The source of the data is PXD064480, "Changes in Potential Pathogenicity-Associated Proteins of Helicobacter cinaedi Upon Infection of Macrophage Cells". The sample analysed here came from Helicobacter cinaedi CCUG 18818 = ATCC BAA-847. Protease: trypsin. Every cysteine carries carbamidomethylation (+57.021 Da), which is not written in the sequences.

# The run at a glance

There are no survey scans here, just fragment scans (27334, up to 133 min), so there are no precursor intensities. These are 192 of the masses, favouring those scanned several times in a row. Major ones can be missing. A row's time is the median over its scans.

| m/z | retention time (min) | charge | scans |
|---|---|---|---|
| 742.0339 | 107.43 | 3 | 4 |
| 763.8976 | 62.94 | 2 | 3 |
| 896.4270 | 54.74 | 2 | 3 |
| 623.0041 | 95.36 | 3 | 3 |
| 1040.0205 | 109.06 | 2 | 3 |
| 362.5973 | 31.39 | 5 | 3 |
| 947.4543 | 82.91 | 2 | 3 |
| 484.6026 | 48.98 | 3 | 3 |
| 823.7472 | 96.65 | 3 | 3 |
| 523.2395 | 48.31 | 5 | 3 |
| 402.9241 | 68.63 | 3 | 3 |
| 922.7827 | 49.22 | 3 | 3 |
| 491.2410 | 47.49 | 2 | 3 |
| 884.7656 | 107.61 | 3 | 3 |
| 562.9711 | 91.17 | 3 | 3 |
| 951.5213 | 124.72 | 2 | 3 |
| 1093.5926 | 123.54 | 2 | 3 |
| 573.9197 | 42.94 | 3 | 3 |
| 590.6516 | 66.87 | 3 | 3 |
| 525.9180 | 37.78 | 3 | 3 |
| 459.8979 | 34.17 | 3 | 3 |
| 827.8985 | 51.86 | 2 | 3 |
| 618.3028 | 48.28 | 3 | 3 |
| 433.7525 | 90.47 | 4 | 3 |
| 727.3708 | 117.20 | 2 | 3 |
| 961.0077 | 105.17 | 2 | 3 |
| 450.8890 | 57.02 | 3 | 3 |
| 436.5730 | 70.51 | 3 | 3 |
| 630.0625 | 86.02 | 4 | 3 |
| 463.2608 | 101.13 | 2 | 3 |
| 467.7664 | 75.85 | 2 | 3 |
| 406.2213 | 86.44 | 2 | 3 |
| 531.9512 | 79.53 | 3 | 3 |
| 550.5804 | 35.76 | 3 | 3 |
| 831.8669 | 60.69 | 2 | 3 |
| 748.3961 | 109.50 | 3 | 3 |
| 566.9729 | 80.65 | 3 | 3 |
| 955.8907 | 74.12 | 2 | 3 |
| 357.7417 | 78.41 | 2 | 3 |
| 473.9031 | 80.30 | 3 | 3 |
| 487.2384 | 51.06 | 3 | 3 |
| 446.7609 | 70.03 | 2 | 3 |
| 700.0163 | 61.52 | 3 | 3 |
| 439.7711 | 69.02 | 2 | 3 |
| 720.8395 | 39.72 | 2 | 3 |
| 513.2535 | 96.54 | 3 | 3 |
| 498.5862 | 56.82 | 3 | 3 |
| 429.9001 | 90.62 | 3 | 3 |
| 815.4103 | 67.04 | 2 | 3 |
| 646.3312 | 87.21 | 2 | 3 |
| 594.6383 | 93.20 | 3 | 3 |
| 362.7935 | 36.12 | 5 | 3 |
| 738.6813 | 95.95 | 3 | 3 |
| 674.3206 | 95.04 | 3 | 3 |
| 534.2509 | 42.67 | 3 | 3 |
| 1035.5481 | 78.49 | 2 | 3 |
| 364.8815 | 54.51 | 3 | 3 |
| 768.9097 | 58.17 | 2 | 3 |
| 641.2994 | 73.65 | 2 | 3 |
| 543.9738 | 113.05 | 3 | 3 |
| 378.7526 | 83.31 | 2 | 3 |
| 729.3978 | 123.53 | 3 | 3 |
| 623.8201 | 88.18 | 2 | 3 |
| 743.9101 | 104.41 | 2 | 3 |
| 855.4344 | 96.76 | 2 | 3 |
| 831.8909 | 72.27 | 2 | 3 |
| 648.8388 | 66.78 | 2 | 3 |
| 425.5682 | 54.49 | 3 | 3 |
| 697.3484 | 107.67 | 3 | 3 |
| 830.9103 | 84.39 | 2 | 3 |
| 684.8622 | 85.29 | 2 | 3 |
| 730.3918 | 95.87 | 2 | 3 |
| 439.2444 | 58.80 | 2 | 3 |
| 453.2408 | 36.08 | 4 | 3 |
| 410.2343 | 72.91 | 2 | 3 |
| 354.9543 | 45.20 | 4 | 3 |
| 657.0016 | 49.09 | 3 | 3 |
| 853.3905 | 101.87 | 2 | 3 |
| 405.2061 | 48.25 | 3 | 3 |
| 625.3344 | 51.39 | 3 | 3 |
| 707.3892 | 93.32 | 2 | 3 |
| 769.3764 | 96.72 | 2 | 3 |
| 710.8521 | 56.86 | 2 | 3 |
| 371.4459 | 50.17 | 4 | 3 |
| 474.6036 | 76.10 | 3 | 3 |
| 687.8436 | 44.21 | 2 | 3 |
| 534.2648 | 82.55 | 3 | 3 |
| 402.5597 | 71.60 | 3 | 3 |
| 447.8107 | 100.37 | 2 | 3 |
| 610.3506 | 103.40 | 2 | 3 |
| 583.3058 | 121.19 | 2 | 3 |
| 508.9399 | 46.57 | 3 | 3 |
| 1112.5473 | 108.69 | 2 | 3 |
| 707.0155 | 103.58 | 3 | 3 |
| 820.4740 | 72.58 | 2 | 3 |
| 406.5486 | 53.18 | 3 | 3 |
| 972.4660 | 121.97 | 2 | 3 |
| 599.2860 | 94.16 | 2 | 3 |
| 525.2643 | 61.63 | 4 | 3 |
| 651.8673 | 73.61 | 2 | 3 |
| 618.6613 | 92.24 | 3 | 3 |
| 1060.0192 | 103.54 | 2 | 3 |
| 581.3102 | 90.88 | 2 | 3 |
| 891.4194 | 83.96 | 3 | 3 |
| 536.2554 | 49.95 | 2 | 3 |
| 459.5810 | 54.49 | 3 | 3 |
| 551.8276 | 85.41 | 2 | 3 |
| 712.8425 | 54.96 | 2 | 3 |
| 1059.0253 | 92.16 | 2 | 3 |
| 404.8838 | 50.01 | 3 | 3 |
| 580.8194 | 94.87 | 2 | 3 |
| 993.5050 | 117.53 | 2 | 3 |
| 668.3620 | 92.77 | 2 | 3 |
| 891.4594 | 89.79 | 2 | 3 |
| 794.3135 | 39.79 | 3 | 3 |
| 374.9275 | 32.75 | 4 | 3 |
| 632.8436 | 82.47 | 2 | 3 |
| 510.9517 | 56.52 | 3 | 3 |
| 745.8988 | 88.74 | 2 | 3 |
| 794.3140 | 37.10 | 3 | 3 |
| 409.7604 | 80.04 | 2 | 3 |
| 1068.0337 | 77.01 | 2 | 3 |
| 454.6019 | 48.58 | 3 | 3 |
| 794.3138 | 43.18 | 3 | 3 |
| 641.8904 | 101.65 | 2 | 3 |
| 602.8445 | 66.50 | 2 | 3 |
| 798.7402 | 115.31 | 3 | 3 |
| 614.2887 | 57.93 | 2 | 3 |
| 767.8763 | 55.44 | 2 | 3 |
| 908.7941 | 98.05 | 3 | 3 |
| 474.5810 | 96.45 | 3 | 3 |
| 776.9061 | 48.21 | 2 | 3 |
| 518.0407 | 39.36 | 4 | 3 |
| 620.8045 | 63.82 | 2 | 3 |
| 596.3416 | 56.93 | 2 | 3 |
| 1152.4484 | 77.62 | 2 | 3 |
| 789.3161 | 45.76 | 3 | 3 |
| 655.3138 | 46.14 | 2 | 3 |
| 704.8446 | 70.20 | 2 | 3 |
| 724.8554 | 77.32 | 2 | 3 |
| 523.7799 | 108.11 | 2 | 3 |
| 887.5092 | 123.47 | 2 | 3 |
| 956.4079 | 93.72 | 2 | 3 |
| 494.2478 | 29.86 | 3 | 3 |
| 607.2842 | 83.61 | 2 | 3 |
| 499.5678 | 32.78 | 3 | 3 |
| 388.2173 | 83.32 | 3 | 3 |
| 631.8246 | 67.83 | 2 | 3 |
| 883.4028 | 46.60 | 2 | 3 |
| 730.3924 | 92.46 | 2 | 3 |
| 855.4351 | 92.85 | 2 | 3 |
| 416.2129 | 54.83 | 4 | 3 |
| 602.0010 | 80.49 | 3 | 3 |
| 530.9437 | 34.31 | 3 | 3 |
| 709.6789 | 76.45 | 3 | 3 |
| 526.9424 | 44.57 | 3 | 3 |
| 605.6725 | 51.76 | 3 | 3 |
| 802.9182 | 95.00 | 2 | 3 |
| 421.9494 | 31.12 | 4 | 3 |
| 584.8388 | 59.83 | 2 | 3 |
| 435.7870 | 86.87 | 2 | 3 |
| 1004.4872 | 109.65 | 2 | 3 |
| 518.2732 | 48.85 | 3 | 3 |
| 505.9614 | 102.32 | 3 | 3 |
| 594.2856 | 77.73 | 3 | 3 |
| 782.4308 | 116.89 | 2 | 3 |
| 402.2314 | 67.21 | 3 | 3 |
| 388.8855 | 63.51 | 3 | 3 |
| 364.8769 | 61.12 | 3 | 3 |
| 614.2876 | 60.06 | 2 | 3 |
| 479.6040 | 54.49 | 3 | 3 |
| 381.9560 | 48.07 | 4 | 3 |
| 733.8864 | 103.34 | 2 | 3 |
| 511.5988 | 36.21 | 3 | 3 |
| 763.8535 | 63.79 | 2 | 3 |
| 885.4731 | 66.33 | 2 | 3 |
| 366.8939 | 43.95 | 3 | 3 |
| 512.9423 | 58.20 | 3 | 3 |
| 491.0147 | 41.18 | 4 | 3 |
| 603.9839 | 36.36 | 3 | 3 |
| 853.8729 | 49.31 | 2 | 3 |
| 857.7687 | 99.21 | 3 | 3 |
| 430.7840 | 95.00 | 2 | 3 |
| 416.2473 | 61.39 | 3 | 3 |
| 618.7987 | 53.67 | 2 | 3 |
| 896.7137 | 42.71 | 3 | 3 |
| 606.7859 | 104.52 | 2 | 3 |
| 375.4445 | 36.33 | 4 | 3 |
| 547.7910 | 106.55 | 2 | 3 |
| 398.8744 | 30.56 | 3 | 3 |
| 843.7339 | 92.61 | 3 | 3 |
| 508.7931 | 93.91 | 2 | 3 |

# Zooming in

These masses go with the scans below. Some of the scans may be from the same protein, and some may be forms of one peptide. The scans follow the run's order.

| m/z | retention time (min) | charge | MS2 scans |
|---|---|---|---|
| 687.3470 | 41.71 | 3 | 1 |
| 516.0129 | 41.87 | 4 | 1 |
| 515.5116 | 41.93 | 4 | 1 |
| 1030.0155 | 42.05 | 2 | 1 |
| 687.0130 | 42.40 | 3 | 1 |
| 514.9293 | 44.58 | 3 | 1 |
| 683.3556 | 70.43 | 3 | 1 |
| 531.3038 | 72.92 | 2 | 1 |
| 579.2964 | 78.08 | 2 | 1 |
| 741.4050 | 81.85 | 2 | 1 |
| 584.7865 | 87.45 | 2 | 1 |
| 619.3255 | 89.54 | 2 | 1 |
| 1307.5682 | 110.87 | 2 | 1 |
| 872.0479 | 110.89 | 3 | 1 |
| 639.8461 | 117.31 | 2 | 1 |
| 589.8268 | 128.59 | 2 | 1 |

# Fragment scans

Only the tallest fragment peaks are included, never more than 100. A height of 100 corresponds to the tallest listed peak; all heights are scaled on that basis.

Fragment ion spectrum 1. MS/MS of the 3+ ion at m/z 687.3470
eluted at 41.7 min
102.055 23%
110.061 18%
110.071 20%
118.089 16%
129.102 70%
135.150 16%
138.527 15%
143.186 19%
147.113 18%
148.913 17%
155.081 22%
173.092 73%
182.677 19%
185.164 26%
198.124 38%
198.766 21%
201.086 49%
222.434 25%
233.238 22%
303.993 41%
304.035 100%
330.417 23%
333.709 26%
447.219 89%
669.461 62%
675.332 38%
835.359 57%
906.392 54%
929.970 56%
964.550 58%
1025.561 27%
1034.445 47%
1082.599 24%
Candidate: AESTKRPALAGAACEVGAGDK picked at isotope +1, fairly high
Fragment assignments: 147.113 = y1; 447.219 = y5; 675.332 = y7; 835.359 = y8; 906.392 = y9; 1034.445 = y11; 929.970 = y19(2+); 201.086 = b2; 1025.561 = b10; 1082.599 = b11; 129.102 = y1-H2O; 173.092 = a2; 102.055 = imm(E)

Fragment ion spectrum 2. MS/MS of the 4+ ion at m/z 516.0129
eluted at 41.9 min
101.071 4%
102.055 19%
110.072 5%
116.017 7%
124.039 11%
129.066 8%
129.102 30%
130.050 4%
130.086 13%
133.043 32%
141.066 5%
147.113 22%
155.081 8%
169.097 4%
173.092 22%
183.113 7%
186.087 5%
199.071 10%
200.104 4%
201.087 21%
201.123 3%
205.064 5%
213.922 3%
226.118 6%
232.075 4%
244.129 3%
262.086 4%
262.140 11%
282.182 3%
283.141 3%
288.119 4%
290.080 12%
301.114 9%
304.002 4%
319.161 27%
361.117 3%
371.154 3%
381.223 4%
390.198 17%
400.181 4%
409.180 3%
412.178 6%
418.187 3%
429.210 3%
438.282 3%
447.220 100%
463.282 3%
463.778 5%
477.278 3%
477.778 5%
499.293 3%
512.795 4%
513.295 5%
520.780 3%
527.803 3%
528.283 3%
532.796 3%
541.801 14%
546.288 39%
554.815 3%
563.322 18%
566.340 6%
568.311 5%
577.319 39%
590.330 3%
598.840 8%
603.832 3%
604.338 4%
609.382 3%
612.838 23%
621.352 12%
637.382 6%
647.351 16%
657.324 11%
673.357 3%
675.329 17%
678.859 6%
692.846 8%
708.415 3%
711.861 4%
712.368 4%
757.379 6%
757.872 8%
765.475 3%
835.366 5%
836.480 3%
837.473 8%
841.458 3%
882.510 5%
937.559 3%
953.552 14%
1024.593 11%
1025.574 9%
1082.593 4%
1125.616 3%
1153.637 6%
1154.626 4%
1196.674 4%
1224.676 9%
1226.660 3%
Candidate: AESTKRPALAGAACEVGAGDK picked at isotope +2, high
Fragment assignments: 147.113 = y1; 262.140 = y2; 319.161 = y3; 390.198 = y4; 447.220 = y5; 546.288 = y6; 675.329 = y7; 835.366 = y8; 418.187 = y8(2+); 201.087 = b2; 288.119 = b3; 673.357 = b6; 841.458 = b8; 1025.574 = b10; 513.295 = b10(2+); 1082.593 = b11; 541.801 = b11(2+); 1153.637 = b12; 577.319 = b12(2+); 1224.676 = b13; 612.838 = b13(2+); 692.846 = b14(2+); 757.379 = b15(2+); 129.102 = y1-H2O; 130.086 = y1-NH3; 244.129 = y2-H2O; 429.210 = y5-H2O; 528.283 = y6-H2O; 657.324 = y7-H2O; 409.180 = y8-H2O(2+); 371.154 = b4-H2O; 532.796 = b11-H2O(2+); 568.311 = b12-H2O(2+); 603.832 = b13-H2O(2+); 173.092 = a2; 1196.674 = a13; 101.071 = internal AG-CO; 129.066 = internal AG; 169.097 = internal PA; 186.087 = internal GAG; 200.104 = internal AGA; 232.075 = internal AC; 262.086 = internal CE-CO; 282.182 = internal PAL; 290.080 = internal CE; 301.114 = internal GAGD; 361.117 = internal ACE; 438.282 = internal RPAL; 102.055 = imm(E); 133.043 = imm(C(cam)); 604.338 = b13-H2O(2+)+i

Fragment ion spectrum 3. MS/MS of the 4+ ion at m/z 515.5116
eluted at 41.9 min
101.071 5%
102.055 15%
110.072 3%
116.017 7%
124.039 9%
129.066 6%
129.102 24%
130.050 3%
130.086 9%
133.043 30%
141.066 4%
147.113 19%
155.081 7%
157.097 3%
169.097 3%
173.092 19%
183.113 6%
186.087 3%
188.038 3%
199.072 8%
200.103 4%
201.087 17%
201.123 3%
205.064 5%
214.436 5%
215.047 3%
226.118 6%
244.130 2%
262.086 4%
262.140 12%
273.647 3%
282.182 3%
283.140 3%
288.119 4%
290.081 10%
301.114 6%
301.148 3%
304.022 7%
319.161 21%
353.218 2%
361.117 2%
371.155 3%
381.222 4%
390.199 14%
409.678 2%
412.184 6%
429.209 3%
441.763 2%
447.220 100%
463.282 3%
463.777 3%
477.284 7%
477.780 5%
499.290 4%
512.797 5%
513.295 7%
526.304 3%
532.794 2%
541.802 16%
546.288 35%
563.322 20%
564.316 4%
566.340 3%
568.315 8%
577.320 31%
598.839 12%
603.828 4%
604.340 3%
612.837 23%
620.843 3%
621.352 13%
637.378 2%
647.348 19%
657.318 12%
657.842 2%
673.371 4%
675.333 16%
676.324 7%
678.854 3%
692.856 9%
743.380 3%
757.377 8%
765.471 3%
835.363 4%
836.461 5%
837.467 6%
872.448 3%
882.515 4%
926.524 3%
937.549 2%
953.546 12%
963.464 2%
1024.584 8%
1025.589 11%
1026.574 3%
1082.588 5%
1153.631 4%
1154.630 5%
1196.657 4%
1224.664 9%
Candidate: AESTKRPALAGAACEVGAGDK, high
Fragment assignments: 147.113 = y1; 262.140 = y2; 319.161 = y3; 390.199 = y4; 447.220 = y5; 546.288 = y6; 273.647 = y6(2+); 675.333 = y7; 835.363 = y8; 201.087 = b2; 288.119 = b3; 673.371 = b6; 513.295 = b10(2+); 1082.588 = b11; 541.802 = b11(2+); 1153.631 = b12; 577.320 = b12(2+); 1224.664 = b13; 612.837 = b13(2+); 692.856 = b14(2+); 757.377 = b15(2+); 129.102 = y1-H2O; 130.086 = y1-NH3; 244.130 = y2-H2O; 301.148 = y3-H2O; 429.209 = y5-H2O; 657.318 = y7-H2O; 371.155 = b4-H2O; 532.794 = b11-H2O(2+); 568.315 = b12-H2O(2+); 603.828 = b13-H2O(2+); 173.092 = a2; 101.071 = internal AG-CO; 129.066 = internal AG; 157.097 = internal VG; 169.097 = internal PA; 186.087 = internal GAG; 200.103 = internal AGA; 262.086 = internal CE-CO; 282.182 = internal PAL; 290.081 = internal CE; 301.114 = internal GAGD; 353.218 = internal PALA; 361.117 = internal ACE; 102.055 = imm(E); 133.043 = imm(C(cam)); 1154.630 = b12+i

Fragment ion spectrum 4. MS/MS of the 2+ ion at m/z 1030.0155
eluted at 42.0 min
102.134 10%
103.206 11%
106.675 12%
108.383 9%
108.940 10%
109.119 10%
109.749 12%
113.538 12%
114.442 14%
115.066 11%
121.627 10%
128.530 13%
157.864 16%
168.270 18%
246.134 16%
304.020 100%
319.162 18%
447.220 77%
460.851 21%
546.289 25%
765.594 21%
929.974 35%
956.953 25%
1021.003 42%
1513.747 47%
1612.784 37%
Same neutral mass as scan 3, at another charge and at about the same time. Recurring here: scan 3's y3, y5 and y6.
Candidate: AESTKRPALAGAACEVGAGDK, fairly high
Fragment assignments: 319.162 = y3; 447.220 = y5; 546.289 = y6; 929.974 = y19(2+); 1513.747 = b15; 956.953 = b20(2+); 1021.003 = parent-H2O(2+)

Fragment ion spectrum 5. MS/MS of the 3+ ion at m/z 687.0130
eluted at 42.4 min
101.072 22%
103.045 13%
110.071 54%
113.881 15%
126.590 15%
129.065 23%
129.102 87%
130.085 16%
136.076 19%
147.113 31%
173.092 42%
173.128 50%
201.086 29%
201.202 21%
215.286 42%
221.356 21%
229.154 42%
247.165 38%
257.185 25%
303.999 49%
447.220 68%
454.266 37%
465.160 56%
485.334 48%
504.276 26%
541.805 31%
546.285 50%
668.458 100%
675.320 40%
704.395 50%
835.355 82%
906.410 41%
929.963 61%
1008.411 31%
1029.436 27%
Same neutral mass as scan 3, at another charge and at about the same time. The peaks in common include scan 3's b2, b11(2+), y1, y5, y6, y7 and y8.
Candidate: AESTKRPALAGAACEVGAGDK, fairly high
Fragment assignments: 147.113 = y1; 447.220 = y5; 546.285 = y6; 675.320 = y7; 835.355 = y8; 906.410 = y9; 929.963 = y19(2+); 201.086 = b2; 541.805 = b11(2+); 129.102 = y1-H2O; 130.085 = y1-NH3; 504.276 = b10-H2O(2+); 173.092 = a2

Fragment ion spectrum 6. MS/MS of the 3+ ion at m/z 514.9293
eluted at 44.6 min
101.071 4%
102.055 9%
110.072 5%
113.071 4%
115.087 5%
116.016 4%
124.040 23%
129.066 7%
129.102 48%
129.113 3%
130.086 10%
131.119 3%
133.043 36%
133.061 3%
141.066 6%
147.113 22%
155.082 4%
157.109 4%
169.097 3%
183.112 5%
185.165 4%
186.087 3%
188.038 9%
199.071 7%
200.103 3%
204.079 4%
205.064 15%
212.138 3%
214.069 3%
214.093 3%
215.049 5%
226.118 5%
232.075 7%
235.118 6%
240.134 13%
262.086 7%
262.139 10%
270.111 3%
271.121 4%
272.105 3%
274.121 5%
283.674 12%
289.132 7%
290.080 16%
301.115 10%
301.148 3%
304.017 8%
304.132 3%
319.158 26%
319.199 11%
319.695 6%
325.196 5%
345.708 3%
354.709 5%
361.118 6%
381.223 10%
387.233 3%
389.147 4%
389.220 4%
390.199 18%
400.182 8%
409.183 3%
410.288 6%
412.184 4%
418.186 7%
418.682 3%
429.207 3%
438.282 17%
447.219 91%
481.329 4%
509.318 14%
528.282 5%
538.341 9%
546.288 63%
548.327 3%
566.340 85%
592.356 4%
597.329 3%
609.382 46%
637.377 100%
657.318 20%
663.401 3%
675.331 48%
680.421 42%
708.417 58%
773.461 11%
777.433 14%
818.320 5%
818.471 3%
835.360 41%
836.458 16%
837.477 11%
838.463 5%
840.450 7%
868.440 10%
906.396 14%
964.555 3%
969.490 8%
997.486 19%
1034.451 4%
Against scan 4, this peptide measures about 516.25 Da lighter. Recurring here: that scan's y3, y5 and y6. Shifted by that mass: scan 4's b15 to 997.486 (b10 here).
Candidate: RPALAGAACEVGAGDK, high
Fragment assignments: 147.113 = y1; 262.139 = y2; 319.158 = y3; 390.199 = y4; 447.219 = y5; 546.288 = y6; 675.331 = y7; 835.360 = y8; 418.186 = y8(2+); 906.396 = y9; 1034.451 = y11; 325.196 = b3; 438.282 = b4; 509.318 = b5; 566.340 = b6; 283.674 = b6(2+); 637.377 = b7; 708.417 = b8; 354.709 = b8(2+); 868.440 = b9; 997.486 = b10; 129.102 = y1-H2O; 130.086 = y1-NH3; 301.148 = y3-H2O; 429.207 = y5-H2O; 528.282 = y6-H2O; 657.318 = y7-H2O; 409.183 = y8-H2O(2+); 548.327 = b6-H2O; 345.708 = b8-H2O(2+); 129.113 = a1; 410.288 = a4; 609.382 = a7; 680.421 = a8; 840.450 = a9; 969.490 = a10; 101.071 = internal AG-CO; 129.066 = internal AG; 169.097 = internal PA; 186.087 = internal GAG; 200.103 = internal AGA; 204.079 = internal AC-CO; 232.075 = internal AC; 262.086 = internal CE-CO; 290.080 = internal CE; 301.115 = internal GAGD; 361.118 = internal ACE; 389.147 = internal CEV; 102.055 = imm(E); 133.043 = imm(C(cam))
Likely co-fragmented peptide: GM(+15.99)VLCKPGSITPHK (3+), giving 205.064 = b2; 304.132 = b3; 381.223 = y3; 836.458 = y8; 964.555 = y9

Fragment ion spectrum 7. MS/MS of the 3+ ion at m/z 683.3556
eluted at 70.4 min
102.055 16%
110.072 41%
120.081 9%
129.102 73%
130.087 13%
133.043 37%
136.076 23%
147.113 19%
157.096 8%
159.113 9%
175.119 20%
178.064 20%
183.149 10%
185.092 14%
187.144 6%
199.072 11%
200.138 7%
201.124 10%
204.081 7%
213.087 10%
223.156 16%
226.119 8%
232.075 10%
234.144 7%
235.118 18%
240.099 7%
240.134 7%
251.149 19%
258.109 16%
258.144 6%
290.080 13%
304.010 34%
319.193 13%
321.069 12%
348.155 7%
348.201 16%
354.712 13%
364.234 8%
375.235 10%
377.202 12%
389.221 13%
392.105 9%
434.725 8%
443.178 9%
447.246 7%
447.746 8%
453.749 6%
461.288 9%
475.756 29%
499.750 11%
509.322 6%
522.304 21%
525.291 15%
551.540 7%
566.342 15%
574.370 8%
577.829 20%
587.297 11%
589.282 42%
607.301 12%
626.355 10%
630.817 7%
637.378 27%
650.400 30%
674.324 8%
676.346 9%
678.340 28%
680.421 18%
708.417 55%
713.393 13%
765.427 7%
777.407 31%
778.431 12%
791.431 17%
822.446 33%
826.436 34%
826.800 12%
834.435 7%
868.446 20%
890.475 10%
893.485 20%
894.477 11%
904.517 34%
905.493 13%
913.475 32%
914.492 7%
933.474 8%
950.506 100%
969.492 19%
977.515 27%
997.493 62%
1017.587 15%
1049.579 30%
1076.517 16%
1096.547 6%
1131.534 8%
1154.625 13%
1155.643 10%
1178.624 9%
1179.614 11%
Candidate: RPALAGAACEVGAGDKFSLR picked at isotope +2, fairly high
Fragment assignments: 175.119 = y1; 375.235 = y3; 522.304 = y4; 650.400 = y5; 765.427 = y6; 822.446 = y7; 893.485 = y8; 447.246 = y8(2+); 950.506 = y9; 475.756 = y9(2+); 1049.579 = y10; 525.291 = y10(2+); 1178.624 = y11; 509.322 = b5; 566.342 = b6; 637.378 = b7; 319.193 = b7(2+); 708.417 = b8; 354.712 = b8(2+); 868.446 = b9; 434.725 = b9(2+); 997.493 = b10; 1096.547 = b11; 933.474 = y9-NH3; 680.421 = a8; 969.492 = a10; 102.055 = imm(E); 120.081 = imm(F); 133.043 = imm(C(cam)); 447.746 = y8(2+)+i

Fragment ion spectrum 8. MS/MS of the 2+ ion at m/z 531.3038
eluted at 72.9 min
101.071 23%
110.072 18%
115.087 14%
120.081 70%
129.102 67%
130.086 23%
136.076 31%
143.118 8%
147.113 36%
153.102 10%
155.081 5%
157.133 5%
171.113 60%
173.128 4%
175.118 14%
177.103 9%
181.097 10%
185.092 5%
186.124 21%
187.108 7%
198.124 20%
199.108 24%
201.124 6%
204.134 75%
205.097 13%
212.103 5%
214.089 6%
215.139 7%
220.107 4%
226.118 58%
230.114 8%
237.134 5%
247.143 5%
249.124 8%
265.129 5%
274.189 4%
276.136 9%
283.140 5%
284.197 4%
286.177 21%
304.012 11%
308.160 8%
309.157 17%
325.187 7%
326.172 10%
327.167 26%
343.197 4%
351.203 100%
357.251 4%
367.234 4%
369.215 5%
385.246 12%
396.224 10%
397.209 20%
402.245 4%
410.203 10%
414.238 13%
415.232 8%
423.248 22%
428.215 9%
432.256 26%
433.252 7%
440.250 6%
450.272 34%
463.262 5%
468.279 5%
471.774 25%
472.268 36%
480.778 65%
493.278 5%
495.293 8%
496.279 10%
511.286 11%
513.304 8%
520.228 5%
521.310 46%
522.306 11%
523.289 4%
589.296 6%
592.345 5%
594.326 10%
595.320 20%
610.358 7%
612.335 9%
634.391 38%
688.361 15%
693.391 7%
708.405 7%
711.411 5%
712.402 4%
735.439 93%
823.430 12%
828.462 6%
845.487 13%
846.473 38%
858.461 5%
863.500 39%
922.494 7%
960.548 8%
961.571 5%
Candidate: TPQTLAVFGK, high
Fragment assignments: 147.113 = y1; 204.134 = y2; 351.203 = y3; 450.272 = y4; 521.310 = y5; 634.391 = y6; 735.439 = y7; 863.500 = y8; 432.256 = y8(2+); 960.548 = y9; 480.778 = y9(2+); 199.108 = b2; 327.167 = b3; 428.215 = b4; 612.335 = b6; 711.411 = b7; 129.102 = y1-H2O; 130.086 = y1-NH3; 186.124 = y2-H2O; 187.108 = y2-NH3; 845.487 = y8-H2O; 846.473 = y8-NH3; 423.248 = y8-H2O(2+); 471.774 = y9-H2O(2+); 472.268 = y9-NH3(2+); 181.097 = b2-H2O; 309.157 = b3-H2O; 410.203 = b4-H2O; 523.289 = b5-H2O; 594.326 = b6-H2O; 693.391 = b7-H2O; 171.113 = a2; 177.103 = internal FG-CO; 198.124 = internal PQ-CO; 205.097 = internal FG; 212.103 = internal QT-H2O; 215.139 = internal TL; 226.118 = internal PQ; 230.114 = internal QT; 247.143 = internal VF; 284.197 = internal LAV; 286.177 = internal TLA; 325.187 = internal QTL-H2O; 343.197 = internal QTL; 385.246 = internal TLAV; 414.238 = internal QTLA; 440.250 = internal PQTL; 511.286 = internal PQTLA; 610.358 = internal PQTLAV; 101.071 = imm(Q); 120.081 = imm(F)

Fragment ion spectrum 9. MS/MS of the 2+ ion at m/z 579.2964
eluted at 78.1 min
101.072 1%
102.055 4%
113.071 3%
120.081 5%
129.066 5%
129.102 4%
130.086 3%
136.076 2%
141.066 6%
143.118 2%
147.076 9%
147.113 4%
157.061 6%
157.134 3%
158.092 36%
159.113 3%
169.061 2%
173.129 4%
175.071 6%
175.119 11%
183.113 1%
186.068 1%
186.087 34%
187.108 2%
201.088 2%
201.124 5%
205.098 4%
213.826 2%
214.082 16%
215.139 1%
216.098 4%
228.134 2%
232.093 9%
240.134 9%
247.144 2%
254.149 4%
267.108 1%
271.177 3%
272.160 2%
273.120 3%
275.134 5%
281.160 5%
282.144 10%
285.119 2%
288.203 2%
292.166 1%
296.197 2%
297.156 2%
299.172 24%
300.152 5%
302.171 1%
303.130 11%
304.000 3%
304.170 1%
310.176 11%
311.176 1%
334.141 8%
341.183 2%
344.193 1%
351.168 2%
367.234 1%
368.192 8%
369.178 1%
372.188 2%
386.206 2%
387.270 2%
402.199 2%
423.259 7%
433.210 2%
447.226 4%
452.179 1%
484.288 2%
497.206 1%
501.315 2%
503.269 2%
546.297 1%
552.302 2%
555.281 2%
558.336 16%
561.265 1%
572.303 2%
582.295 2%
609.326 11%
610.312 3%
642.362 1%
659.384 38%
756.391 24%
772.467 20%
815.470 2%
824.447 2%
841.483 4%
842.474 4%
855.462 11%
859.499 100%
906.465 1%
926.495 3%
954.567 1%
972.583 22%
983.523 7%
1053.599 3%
Candidate: SSGAVFGELYK, high
Fragment assignments: 147.113 = y1; 310.176 = y2; 423.259 = y3; 552.302 = y4; 609.326 = y5; 756.391 = y6; 855.462 = y7; 926.495 = y8; 983.523 = y9; 175.071 = b2; 232.093 = b3; 303.130 = b4; 402.199 = b5; 129.102 = y1-H2O; 130.086 = y1-NH3; 292.166 = y2-H2O; 157.061 = b2-H2O; 214.082 = b3-H2O; 285.119 = b4-H2O; 147.076 = a2; 275.134 = a4; 216.098 = internal SGA; 228.134 = internal GAV; 334.141 = internal FGE; 433.210 = internal VFGE; 447.226 = internal FGEL; 102.055 = imm(E); 120.081 = imm(F); 136.076 = imm(Y)
Likely co-fragmented peptide: NAISITGNVLR (2+), giving 175.119 = y1; 186.087 = b2; 288.203 = y2; 299.172 = b3; 386.206 = b4; 387.270 = y3; 501.315 = y4; 558.336 = y5; 659.384 = y6; 772.467 = y7; 859.499 = y8; 972.583 = y9

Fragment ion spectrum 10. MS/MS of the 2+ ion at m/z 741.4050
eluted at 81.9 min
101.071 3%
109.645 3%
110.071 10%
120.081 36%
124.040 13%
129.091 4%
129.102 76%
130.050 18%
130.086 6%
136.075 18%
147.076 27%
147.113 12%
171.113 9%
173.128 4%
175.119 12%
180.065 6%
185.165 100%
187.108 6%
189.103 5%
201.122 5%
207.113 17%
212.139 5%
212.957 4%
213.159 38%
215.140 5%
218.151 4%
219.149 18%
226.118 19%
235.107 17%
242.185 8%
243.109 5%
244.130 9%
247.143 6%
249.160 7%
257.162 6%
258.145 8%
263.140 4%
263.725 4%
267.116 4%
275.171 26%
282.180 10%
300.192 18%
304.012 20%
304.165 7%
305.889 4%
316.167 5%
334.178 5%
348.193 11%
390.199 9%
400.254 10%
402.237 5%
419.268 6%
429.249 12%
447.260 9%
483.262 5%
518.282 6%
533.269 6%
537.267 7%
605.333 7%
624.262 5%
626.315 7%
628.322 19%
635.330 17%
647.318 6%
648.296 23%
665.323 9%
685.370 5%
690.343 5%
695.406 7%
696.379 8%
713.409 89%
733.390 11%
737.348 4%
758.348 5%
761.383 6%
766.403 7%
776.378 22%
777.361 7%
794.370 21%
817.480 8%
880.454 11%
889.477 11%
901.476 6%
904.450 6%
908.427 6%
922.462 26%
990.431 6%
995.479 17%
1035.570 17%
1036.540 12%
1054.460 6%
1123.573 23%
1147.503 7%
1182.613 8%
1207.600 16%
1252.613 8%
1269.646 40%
Candidate: LVSFLKEQFDKQ, high
Fragment assignments: 147.076 = y1; 275.171 = y2; 390.199 = y3; 537.267 = y4; 665.323 = y5; 794.370 = y6; 922.462 = y7; 518.282 = y8(2+); 1182.613 = y9; 1269.646 = y10; 635.330 = y10(2+); 213.159 = b2; 300.192 = b3; 447.260 = b4; 817.480 = b7; 130.050 = y1-NH3; 257.162 = y2-H2O; 258.145 = y2-NH3; 647.318 = y5-H2O; 648.296 = y5-NH3; 904.450 = y7-H2O; 1252.613 = y10-NH3; 626.315 = y10-H2O(2+); 282.180 = b3-H2O; 429.249 = b4-H2O; 185.165 = a2; 419.268 = a4; 316.167 = internal VSF-H2O; 334.178 = internal VSF; 348.193 = internal SFL; 533.269 = internal KEQF; 101.071 = imm(Q); 120.081 = imm(F)

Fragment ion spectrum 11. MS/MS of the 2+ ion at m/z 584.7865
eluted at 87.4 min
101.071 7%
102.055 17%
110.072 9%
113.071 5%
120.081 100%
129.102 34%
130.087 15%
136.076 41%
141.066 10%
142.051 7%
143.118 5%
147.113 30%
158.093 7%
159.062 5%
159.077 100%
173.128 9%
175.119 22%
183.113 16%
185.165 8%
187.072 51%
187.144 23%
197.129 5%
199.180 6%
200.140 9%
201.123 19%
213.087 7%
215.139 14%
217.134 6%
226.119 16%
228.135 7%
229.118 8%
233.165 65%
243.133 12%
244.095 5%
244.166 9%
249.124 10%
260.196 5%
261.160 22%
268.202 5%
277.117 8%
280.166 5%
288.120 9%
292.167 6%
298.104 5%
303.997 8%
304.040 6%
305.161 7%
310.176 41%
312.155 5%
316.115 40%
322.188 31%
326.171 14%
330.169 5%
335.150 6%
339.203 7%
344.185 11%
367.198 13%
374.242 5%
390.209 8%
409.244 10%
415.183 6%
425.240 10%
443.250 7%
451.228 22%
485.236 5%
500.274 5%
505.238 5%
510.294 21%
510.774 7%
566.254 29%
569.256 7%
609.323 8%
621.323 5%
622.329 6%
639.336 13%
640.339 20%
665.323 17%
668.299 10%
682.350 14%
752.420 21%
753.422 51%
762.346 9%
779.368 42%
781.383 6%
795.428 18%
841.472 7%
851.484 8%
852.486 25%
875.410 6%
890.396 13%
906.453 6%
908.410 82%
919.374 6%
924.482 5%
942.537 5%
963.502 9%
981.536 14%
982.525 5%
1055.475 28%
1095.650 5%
Candidate: LFENVDEFR, high
Fragment assignments: 175.119 = y1; 322.188 = y2; 451.228 = y3; 566.254 = y4; 665.323 = y5; 779.368 = y6; 908.410 = y7; 1055.475 = y8; 261.160 = b2; 390.209 = b3; 158.093 = y1-NH3; 305.161 = y2-NH3; 762.346 = y6-NH3; 890.396 = y7-H2O; 233.165 = a2; 102.055 = imm(E); 120.081 = imm(F)
Likely co-fragmented peptide: FLNHDTFVIYDTNR (3+), giving 505.238 = y4; 668.299 = y5; 781.383 = y6; 875.410 = b7

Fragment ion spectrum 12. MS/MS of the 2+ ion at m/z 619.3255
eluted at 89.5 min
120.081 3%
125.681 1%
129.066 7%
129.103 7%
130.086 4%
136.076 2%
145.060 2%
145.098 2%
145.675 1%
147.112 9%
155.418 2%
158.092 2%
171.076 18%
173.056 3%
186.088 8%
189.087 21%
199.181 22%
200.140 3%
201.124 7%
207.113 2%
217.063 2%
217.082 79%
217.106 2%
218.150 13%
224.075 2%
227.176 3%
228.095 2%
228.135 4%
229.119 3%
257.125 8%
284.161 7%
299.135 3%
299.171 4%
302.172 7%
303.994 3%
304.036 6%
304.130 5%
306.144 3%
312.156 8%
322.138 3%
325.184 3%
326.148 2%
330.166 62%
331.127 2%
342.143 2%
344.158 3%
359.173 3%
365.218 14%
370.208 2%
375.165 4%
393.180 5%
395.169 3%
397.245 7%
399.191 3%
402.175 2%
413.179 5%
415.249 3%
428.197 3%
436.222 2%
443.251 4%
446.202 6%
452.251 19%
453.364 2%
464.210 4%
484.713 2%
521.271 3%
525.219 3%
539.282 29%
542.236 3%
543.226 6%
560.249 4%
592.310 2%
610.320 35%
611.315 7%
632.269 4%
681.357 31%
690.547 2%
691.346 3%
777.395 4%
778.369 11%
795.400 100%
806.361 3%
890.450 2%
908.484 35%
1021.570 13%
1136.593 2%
Candidate: TDLINAASSFAK, high
Fragment assignments: 147.112 = y1; 218.150 = y2; 365.218 = y3; 452.251 = y4; 539.282 = y5; 610.320 = y6; 681.357 = y7; 795.400 = y8; 908.484 = y9; 1021.570 = y10; 1136.593 = y11; 217.082 = b2; 330.166 = b3; 443.251 = b4; 129.103 = y1-H2O; 130.086 = y1-NH3; 200.140 = y2-H2O; 201.124 = y2-NH3; 521.271 = y5-H2O; 592.310 = y6-H2O; 777.395 = y8-H2O; 778.369 = y8-NH3; 312.156 = b3-H2O; 189.087 = a2; 302.172 = a3; 158.092 = internal NA-CO; 186.088 = internal NA; 199.181 = internal LI-CO; 227.176 = internal LI; 228.135 = internal IN; 229.119 = internal DL; 257.125 = internal NAA; 299.171 = internal INA; 304.130 = internal SSF-H2O; 306.144 = internal SFA; 322.138 = internal SSF; 344.158 = internal NAAS; 370.208 = internal INAA; 393.180 = internal ASSF; 120.081 = imm(F)

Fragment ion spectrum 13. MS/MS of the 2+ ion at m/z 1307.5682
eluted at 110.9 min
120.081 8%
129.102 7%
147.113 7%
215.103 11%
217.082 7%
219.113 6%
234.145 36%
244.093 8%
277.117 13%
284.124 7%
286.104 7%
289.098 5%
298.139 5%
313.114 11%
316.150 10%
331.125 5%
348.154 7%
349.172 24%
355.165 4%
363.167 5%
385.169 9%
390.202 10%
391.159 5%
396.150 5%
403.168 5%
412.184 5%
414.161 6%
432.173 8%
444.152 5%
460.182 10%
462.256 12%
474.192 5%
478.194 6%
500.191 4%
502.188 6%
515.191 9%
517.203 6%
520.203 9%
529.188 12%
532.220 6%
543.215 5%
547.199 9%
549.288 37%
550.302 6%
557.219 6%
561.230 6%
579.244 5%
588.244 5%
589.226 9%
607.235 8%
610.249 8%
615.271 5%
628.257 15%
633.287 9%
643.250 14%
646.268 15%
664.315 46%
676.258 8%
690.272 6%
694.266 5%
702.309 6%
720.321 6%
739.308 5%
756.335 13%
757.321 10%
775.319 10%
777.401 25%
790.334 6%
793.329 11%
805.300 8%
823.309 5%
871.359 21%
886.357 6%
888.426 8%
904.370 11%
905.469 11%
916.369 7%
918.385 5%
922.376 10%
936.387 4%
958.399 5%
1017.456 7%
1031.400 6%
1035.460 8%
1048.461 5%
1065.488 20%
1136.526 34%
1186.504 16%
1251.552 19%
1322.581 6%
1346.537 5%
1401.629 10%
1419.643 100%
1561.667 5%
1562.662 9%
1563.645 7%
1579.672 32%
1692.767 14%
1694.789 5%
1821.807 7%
Candidate: VDTSN(+0.98)GAFELCPADACQIDSLDSK, fairly high
Fragment assignments: 147.113 = y1; 234.145 = y2; 349.172 = y3; 462.256 = y4; 549.288 = y5; 664.315 = y6; 777.401 = y7; 1065.488 = y9; 1136.526 = y10; 1251.552 = y11; 1322.581 = y12; 1419.643 = y13; 1579.672 = y14; 790.334 = y14(2+); 1692.767 = y15; 1821.807 = y16; 215.103 = b2; 316.150 = b3; 646.268 = b7; 793.329 = b8; 922.376 = b9; 1035.460 = b10; 129.102 = y1-H2O; 888.426 = y8-NH3; 1048.461 = y9-NH3; 1401.629 = y13-H2O; 1561.667 = y14-H2O; 298.139 = b3-H2O; 385.169 = b4-H2O; 557.219 = b6-H2O; 628.257 = b7-H2O; 775.319 = b8-H2O; 904.370 = b9-H2O; 1017.456 = b10-H2O; 217.082 = internal DT; 219.113 = internal AF; 244.093 = internal N(+0.98)GA; 277.117 = internal FE; 284.124 = internal PAD; 289.098 = internal CQ; 331.125 = internal SN(+0.98)GA; 348.154 = internal AFE; 390.202 = internal FEL; 391.159 = internal N(+0.98)GAF; 403.168 = internal ELC; 444.152 = internal CPAD; 515.191 = internal PADAC; 643.250 = internal PADACQ; 120.081 = imm(F); 1562.662 = y14-H2O+i

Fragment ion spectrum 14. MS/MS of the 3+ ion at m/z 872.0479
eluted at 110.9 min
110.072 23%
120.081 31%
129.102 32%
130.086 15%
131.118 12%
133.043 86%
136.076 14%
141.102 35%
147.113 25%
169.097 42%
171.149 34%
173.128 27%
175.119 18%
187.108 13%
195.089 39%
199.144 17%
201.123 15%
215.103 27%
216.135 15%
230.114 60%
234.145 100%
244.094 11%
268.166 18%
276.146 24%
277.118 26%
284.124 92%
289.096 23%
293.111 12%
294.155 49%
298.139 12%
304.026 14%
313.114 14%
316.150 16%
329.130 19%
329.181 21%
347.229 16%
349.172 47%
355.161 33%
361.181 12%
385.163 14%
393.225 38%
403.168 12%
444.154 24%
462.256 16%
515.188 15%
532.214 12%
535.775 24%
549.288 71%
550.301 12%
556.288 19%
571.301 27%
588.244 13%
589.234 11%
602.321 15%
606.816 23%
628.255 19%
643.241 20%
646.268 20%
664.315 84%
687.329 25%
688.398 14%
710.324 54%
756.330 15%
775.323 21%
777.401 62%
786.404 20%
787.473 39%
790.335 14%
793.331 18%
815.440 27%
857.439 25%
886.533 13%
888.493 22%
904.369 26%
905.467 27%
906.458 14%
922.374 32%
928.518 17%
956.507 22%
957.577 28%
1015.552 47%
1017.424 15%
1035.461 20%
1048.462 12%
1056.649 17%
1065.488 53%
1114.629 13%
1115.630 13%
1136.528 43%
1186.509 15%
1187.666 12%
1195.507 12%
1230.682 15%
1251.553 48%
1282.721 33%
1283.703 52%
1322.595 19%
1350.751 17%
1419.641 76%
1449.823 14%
The same neutral mass as scan 13, in a different charge state and at about the same time. Shared peaks include scan 13's y6, y7, y9, y10, y11, y12, y13 and y14(2+).
Candidate: VDTSN(+0.98)GAFELCPADACQIDSLDSK, fairly high
Fragment assignments: 147.113 = y1; 234.145 = y2; 349.172 = y3; 462.256 = y4; 549.288 = y5; 664.315 = y6; 777.401 = y7; 1065.488 = y9; 1136.528 = y10; 1251.553 = y11; 1322.595 = y12; 1419.641 = y13; 710.324 = y13(2+); 790.335 = y14(2+); 215.103 = b2; 316.150 = b3; 646.268 = b7; 793.331 = b8; 922.374 = b9; 1035.461 = b10; 129.102 = y1-H2O; 130.086 = y1-NH3; 216.135 = y2-H2O; 1048.462 = y9-NH3; 298.139 = b3-H2O; 628.255 = b7-H2O; 775.323 = b8-H2O; 904.369 = b9-H2O; 187.108 = a2; 244.094 = internal N(+0.98)GA; 284.124 = internal PAD; 329.130 = internal CPA; 355.161 = internal PADA; 444.154 = internal CPAD; 515.188 = internal PADAC; 120.081 = imm(F); 133.043 = imm(C(cam))

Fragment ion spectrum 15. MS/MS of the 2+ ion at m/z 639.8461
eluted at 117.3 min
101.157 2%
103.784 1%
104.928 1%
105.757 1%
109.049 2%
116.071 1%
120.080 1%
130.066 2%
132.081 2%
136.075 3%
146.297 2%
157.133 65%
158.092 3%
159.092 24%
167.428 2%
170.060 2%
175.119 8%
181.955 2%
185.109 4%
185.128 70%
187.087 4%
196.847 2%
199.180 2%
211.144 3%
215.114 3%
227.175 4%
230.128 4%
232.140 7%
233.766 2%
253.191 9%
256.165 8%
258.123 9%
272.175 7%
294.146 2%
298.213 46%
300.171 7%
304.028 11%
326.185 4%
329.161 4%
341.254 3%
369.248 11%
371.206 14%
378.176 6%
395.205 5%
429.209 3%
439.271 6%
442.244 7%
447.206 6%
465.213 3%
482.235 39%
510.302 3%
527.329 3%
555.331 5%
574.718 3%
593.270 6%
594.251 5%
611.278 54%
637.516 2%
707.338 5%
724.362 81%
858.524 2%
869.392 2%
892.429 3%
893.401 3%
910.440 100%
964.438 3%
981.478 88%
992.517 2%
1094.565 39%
Candidate: ALLAWLESYGR, high
Fragment assignments: 175.119 = y1; 232.140 = y2; 395.205 = y3; 482.235 = y4; 611.278 = y5; 724.362 = y6; 910.440 = y7; 981.478 = y8; 1094.565 = y9; 185.128 = b2; 298.213 = b3; 369.248 = b4; 555.331 = b5; 158.092 = y1-NH3; 215.114 = y2-NH3; 378.176 = y3-NH3; 465.213 = y4-NH3; 593.270 = y5-H2O; 594.251 = y5-NH3; 707.338 = y6-NH3; 892.429 = y7-H2O; 447.206 = y7-NH3(2+); 157.133 = a2; 341.254 = a4; 199.180 = internal LL-CO; 227.175 = internal LL; 230.128 = internal AW-CO; 258.123 = internal AW; 272.175 = internal WL-CO; 300.171 = internal WL; 371.206 = internal LAW; 136.075 = imm(Y); 159.092 = imm(W)

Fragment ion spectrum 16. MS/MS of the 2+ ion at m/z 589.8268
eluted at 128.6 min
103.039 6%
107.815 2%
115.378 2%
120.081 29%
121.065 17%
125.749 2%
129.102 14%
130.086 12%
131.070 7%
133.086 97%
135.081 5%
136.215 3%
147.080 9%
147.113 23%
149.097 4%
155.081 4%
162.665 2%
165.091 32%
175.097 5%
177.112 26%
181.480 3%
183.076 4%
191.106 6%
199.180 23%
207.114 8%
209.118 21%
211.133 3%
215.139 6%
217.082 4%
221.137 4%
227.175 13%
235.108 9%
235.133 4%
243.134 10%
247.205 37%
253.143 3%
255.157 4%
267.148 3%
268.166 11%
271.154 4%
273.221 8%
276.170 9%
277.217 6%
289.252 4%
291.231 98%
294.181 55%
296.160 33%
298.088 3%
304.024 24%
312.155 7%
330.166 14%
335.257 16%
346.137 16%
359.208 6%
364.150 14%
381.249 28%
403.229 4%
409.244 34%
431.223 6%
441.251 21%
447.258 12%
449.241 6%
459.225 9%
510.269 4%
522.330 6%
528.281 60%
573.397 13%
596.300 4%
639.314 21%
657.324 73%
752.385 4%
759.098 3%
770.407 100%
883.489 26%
Candidate: (-17.03)-QALLLESFFK, high
Fragment assignments: 147.113 = y1; 294.181 = y2; 441.251 = y3; 528.281 = y4; 657.324 = y5; 770.407 = y6; 883.489 = y7; 183.076 = b2; 296.160 = b3; 409.244 = b4; 522.330 = b5; 129.102 = y1-H2O; 130.086 = y1-NH3; 276.170 = y2-H2O; 510.269 = y4-H2O; 639.314 = y5-H2O; 155.081 = a2; 268.166 = a3; 381.249 = a4; 199.180 = internal LL-CO; 207.114 = internal SF-CO; 215.139 = internal LE-CO; 217.082 = internal ES; 227.175 = internal LL; 235.108 = internal SF; 243.134 = internal LE; 312.155 = internal LES-H2O; 330.166 = internal LES; 346.137 = internal ESF-H2O; 364.150 = internal ESF; 120.081 = imm(F)

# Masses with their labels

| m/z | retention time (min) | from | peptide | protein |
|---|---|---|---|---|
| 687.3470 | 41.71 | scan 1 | AESTKRPALAGAACEVGAGDK picked at isotope +1 | ATP-grasp domain-containing protein (A0AAI8QHY2) |
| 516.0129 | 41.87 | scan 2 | AESTKRPALAGAACEVGAGDK picked at isotope +2 | ATP-grasp domain-containing protein (A0AAI8QHY2) |
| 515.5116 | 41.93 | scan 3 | AESTKRPALAGAACEVGAGDK | ATP-grasp domain-containing protein (A0AAI8QHY2) |
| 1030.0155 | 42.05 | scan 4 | AESTKRPALAGAACEVGAGDK | ATP-grasp domain-containing protein (A0AAI8QHY2) |
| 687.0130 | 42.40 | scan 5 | AESTKRPALAGAACEVGAGDK | ATP-grasp domain-containing protein (A0AAI8QHY2) |
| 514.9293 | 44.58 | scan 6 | RPALAGAACEVGAGDK | ATP-grasp domain-containing protein (A0AAI8QHY2) |
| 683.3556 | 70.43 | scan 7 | RPALAGAACEVGAGDKFSLR picked at isotope +2 | ATP-grasp domain-containing protein (A0AAI8QHY2) |
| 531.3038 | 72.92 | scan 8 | TPQTLAVFGK | ATP-grasp domain-containing protein (A0AAI8QHY2) |
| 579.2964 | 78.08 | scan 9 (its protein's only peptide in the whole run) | SSGAVFGELYK | Transporter (A0ABN0B8Q5) (rests on one peptide) |
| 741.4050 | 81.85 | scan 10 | LVSFLKEQFDKQ | ATP-grasp domain-containing protein (A0AAI8QHY2) |
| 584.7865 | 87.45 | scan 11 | LFENVDEFR | ATP-grasp domain-containing protein (A0AAI8QHY2) |
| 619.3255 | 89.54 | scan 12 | TDLINAASSFAK | ATP-grasp domain-containing protein (A0AAI8QHY2) |
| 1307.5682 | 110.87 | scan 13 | VDTSN(+0.98)GAFELCPADACQIDSLDSK | ATP-grasp domain-containing protein (A0AAI8QHY2) |
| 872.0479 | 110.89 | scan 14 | VDTSN(+0.98)GAFELCPADACQIDSLDSK | ATP-grasp domain-containing protein (A0AAI8QHY2) |
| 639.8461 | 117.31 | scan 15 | ALLAWLESYGR | ATP-grasp domain-containing protein (A0AAI8QHY2) |
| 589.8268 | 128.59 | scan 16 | (-17.03)-QALLLESFFK | ATP-grasp domain-containing protein (A0AAI8QHY2) |

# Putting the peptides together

- Scans 1, 2, 3, 4, 5, 6, 7, 8, 10, 11, 12, 13, 14, 15 and 16: 10 peptides of ATP-grasp domain-containing protein (HCBAA847_2292, A0AAI8QHY2). These scans cover residues 77-87, 105-114, 122-143, 163-171, 216-239, 253-277 and 345-356 of its 356 residues.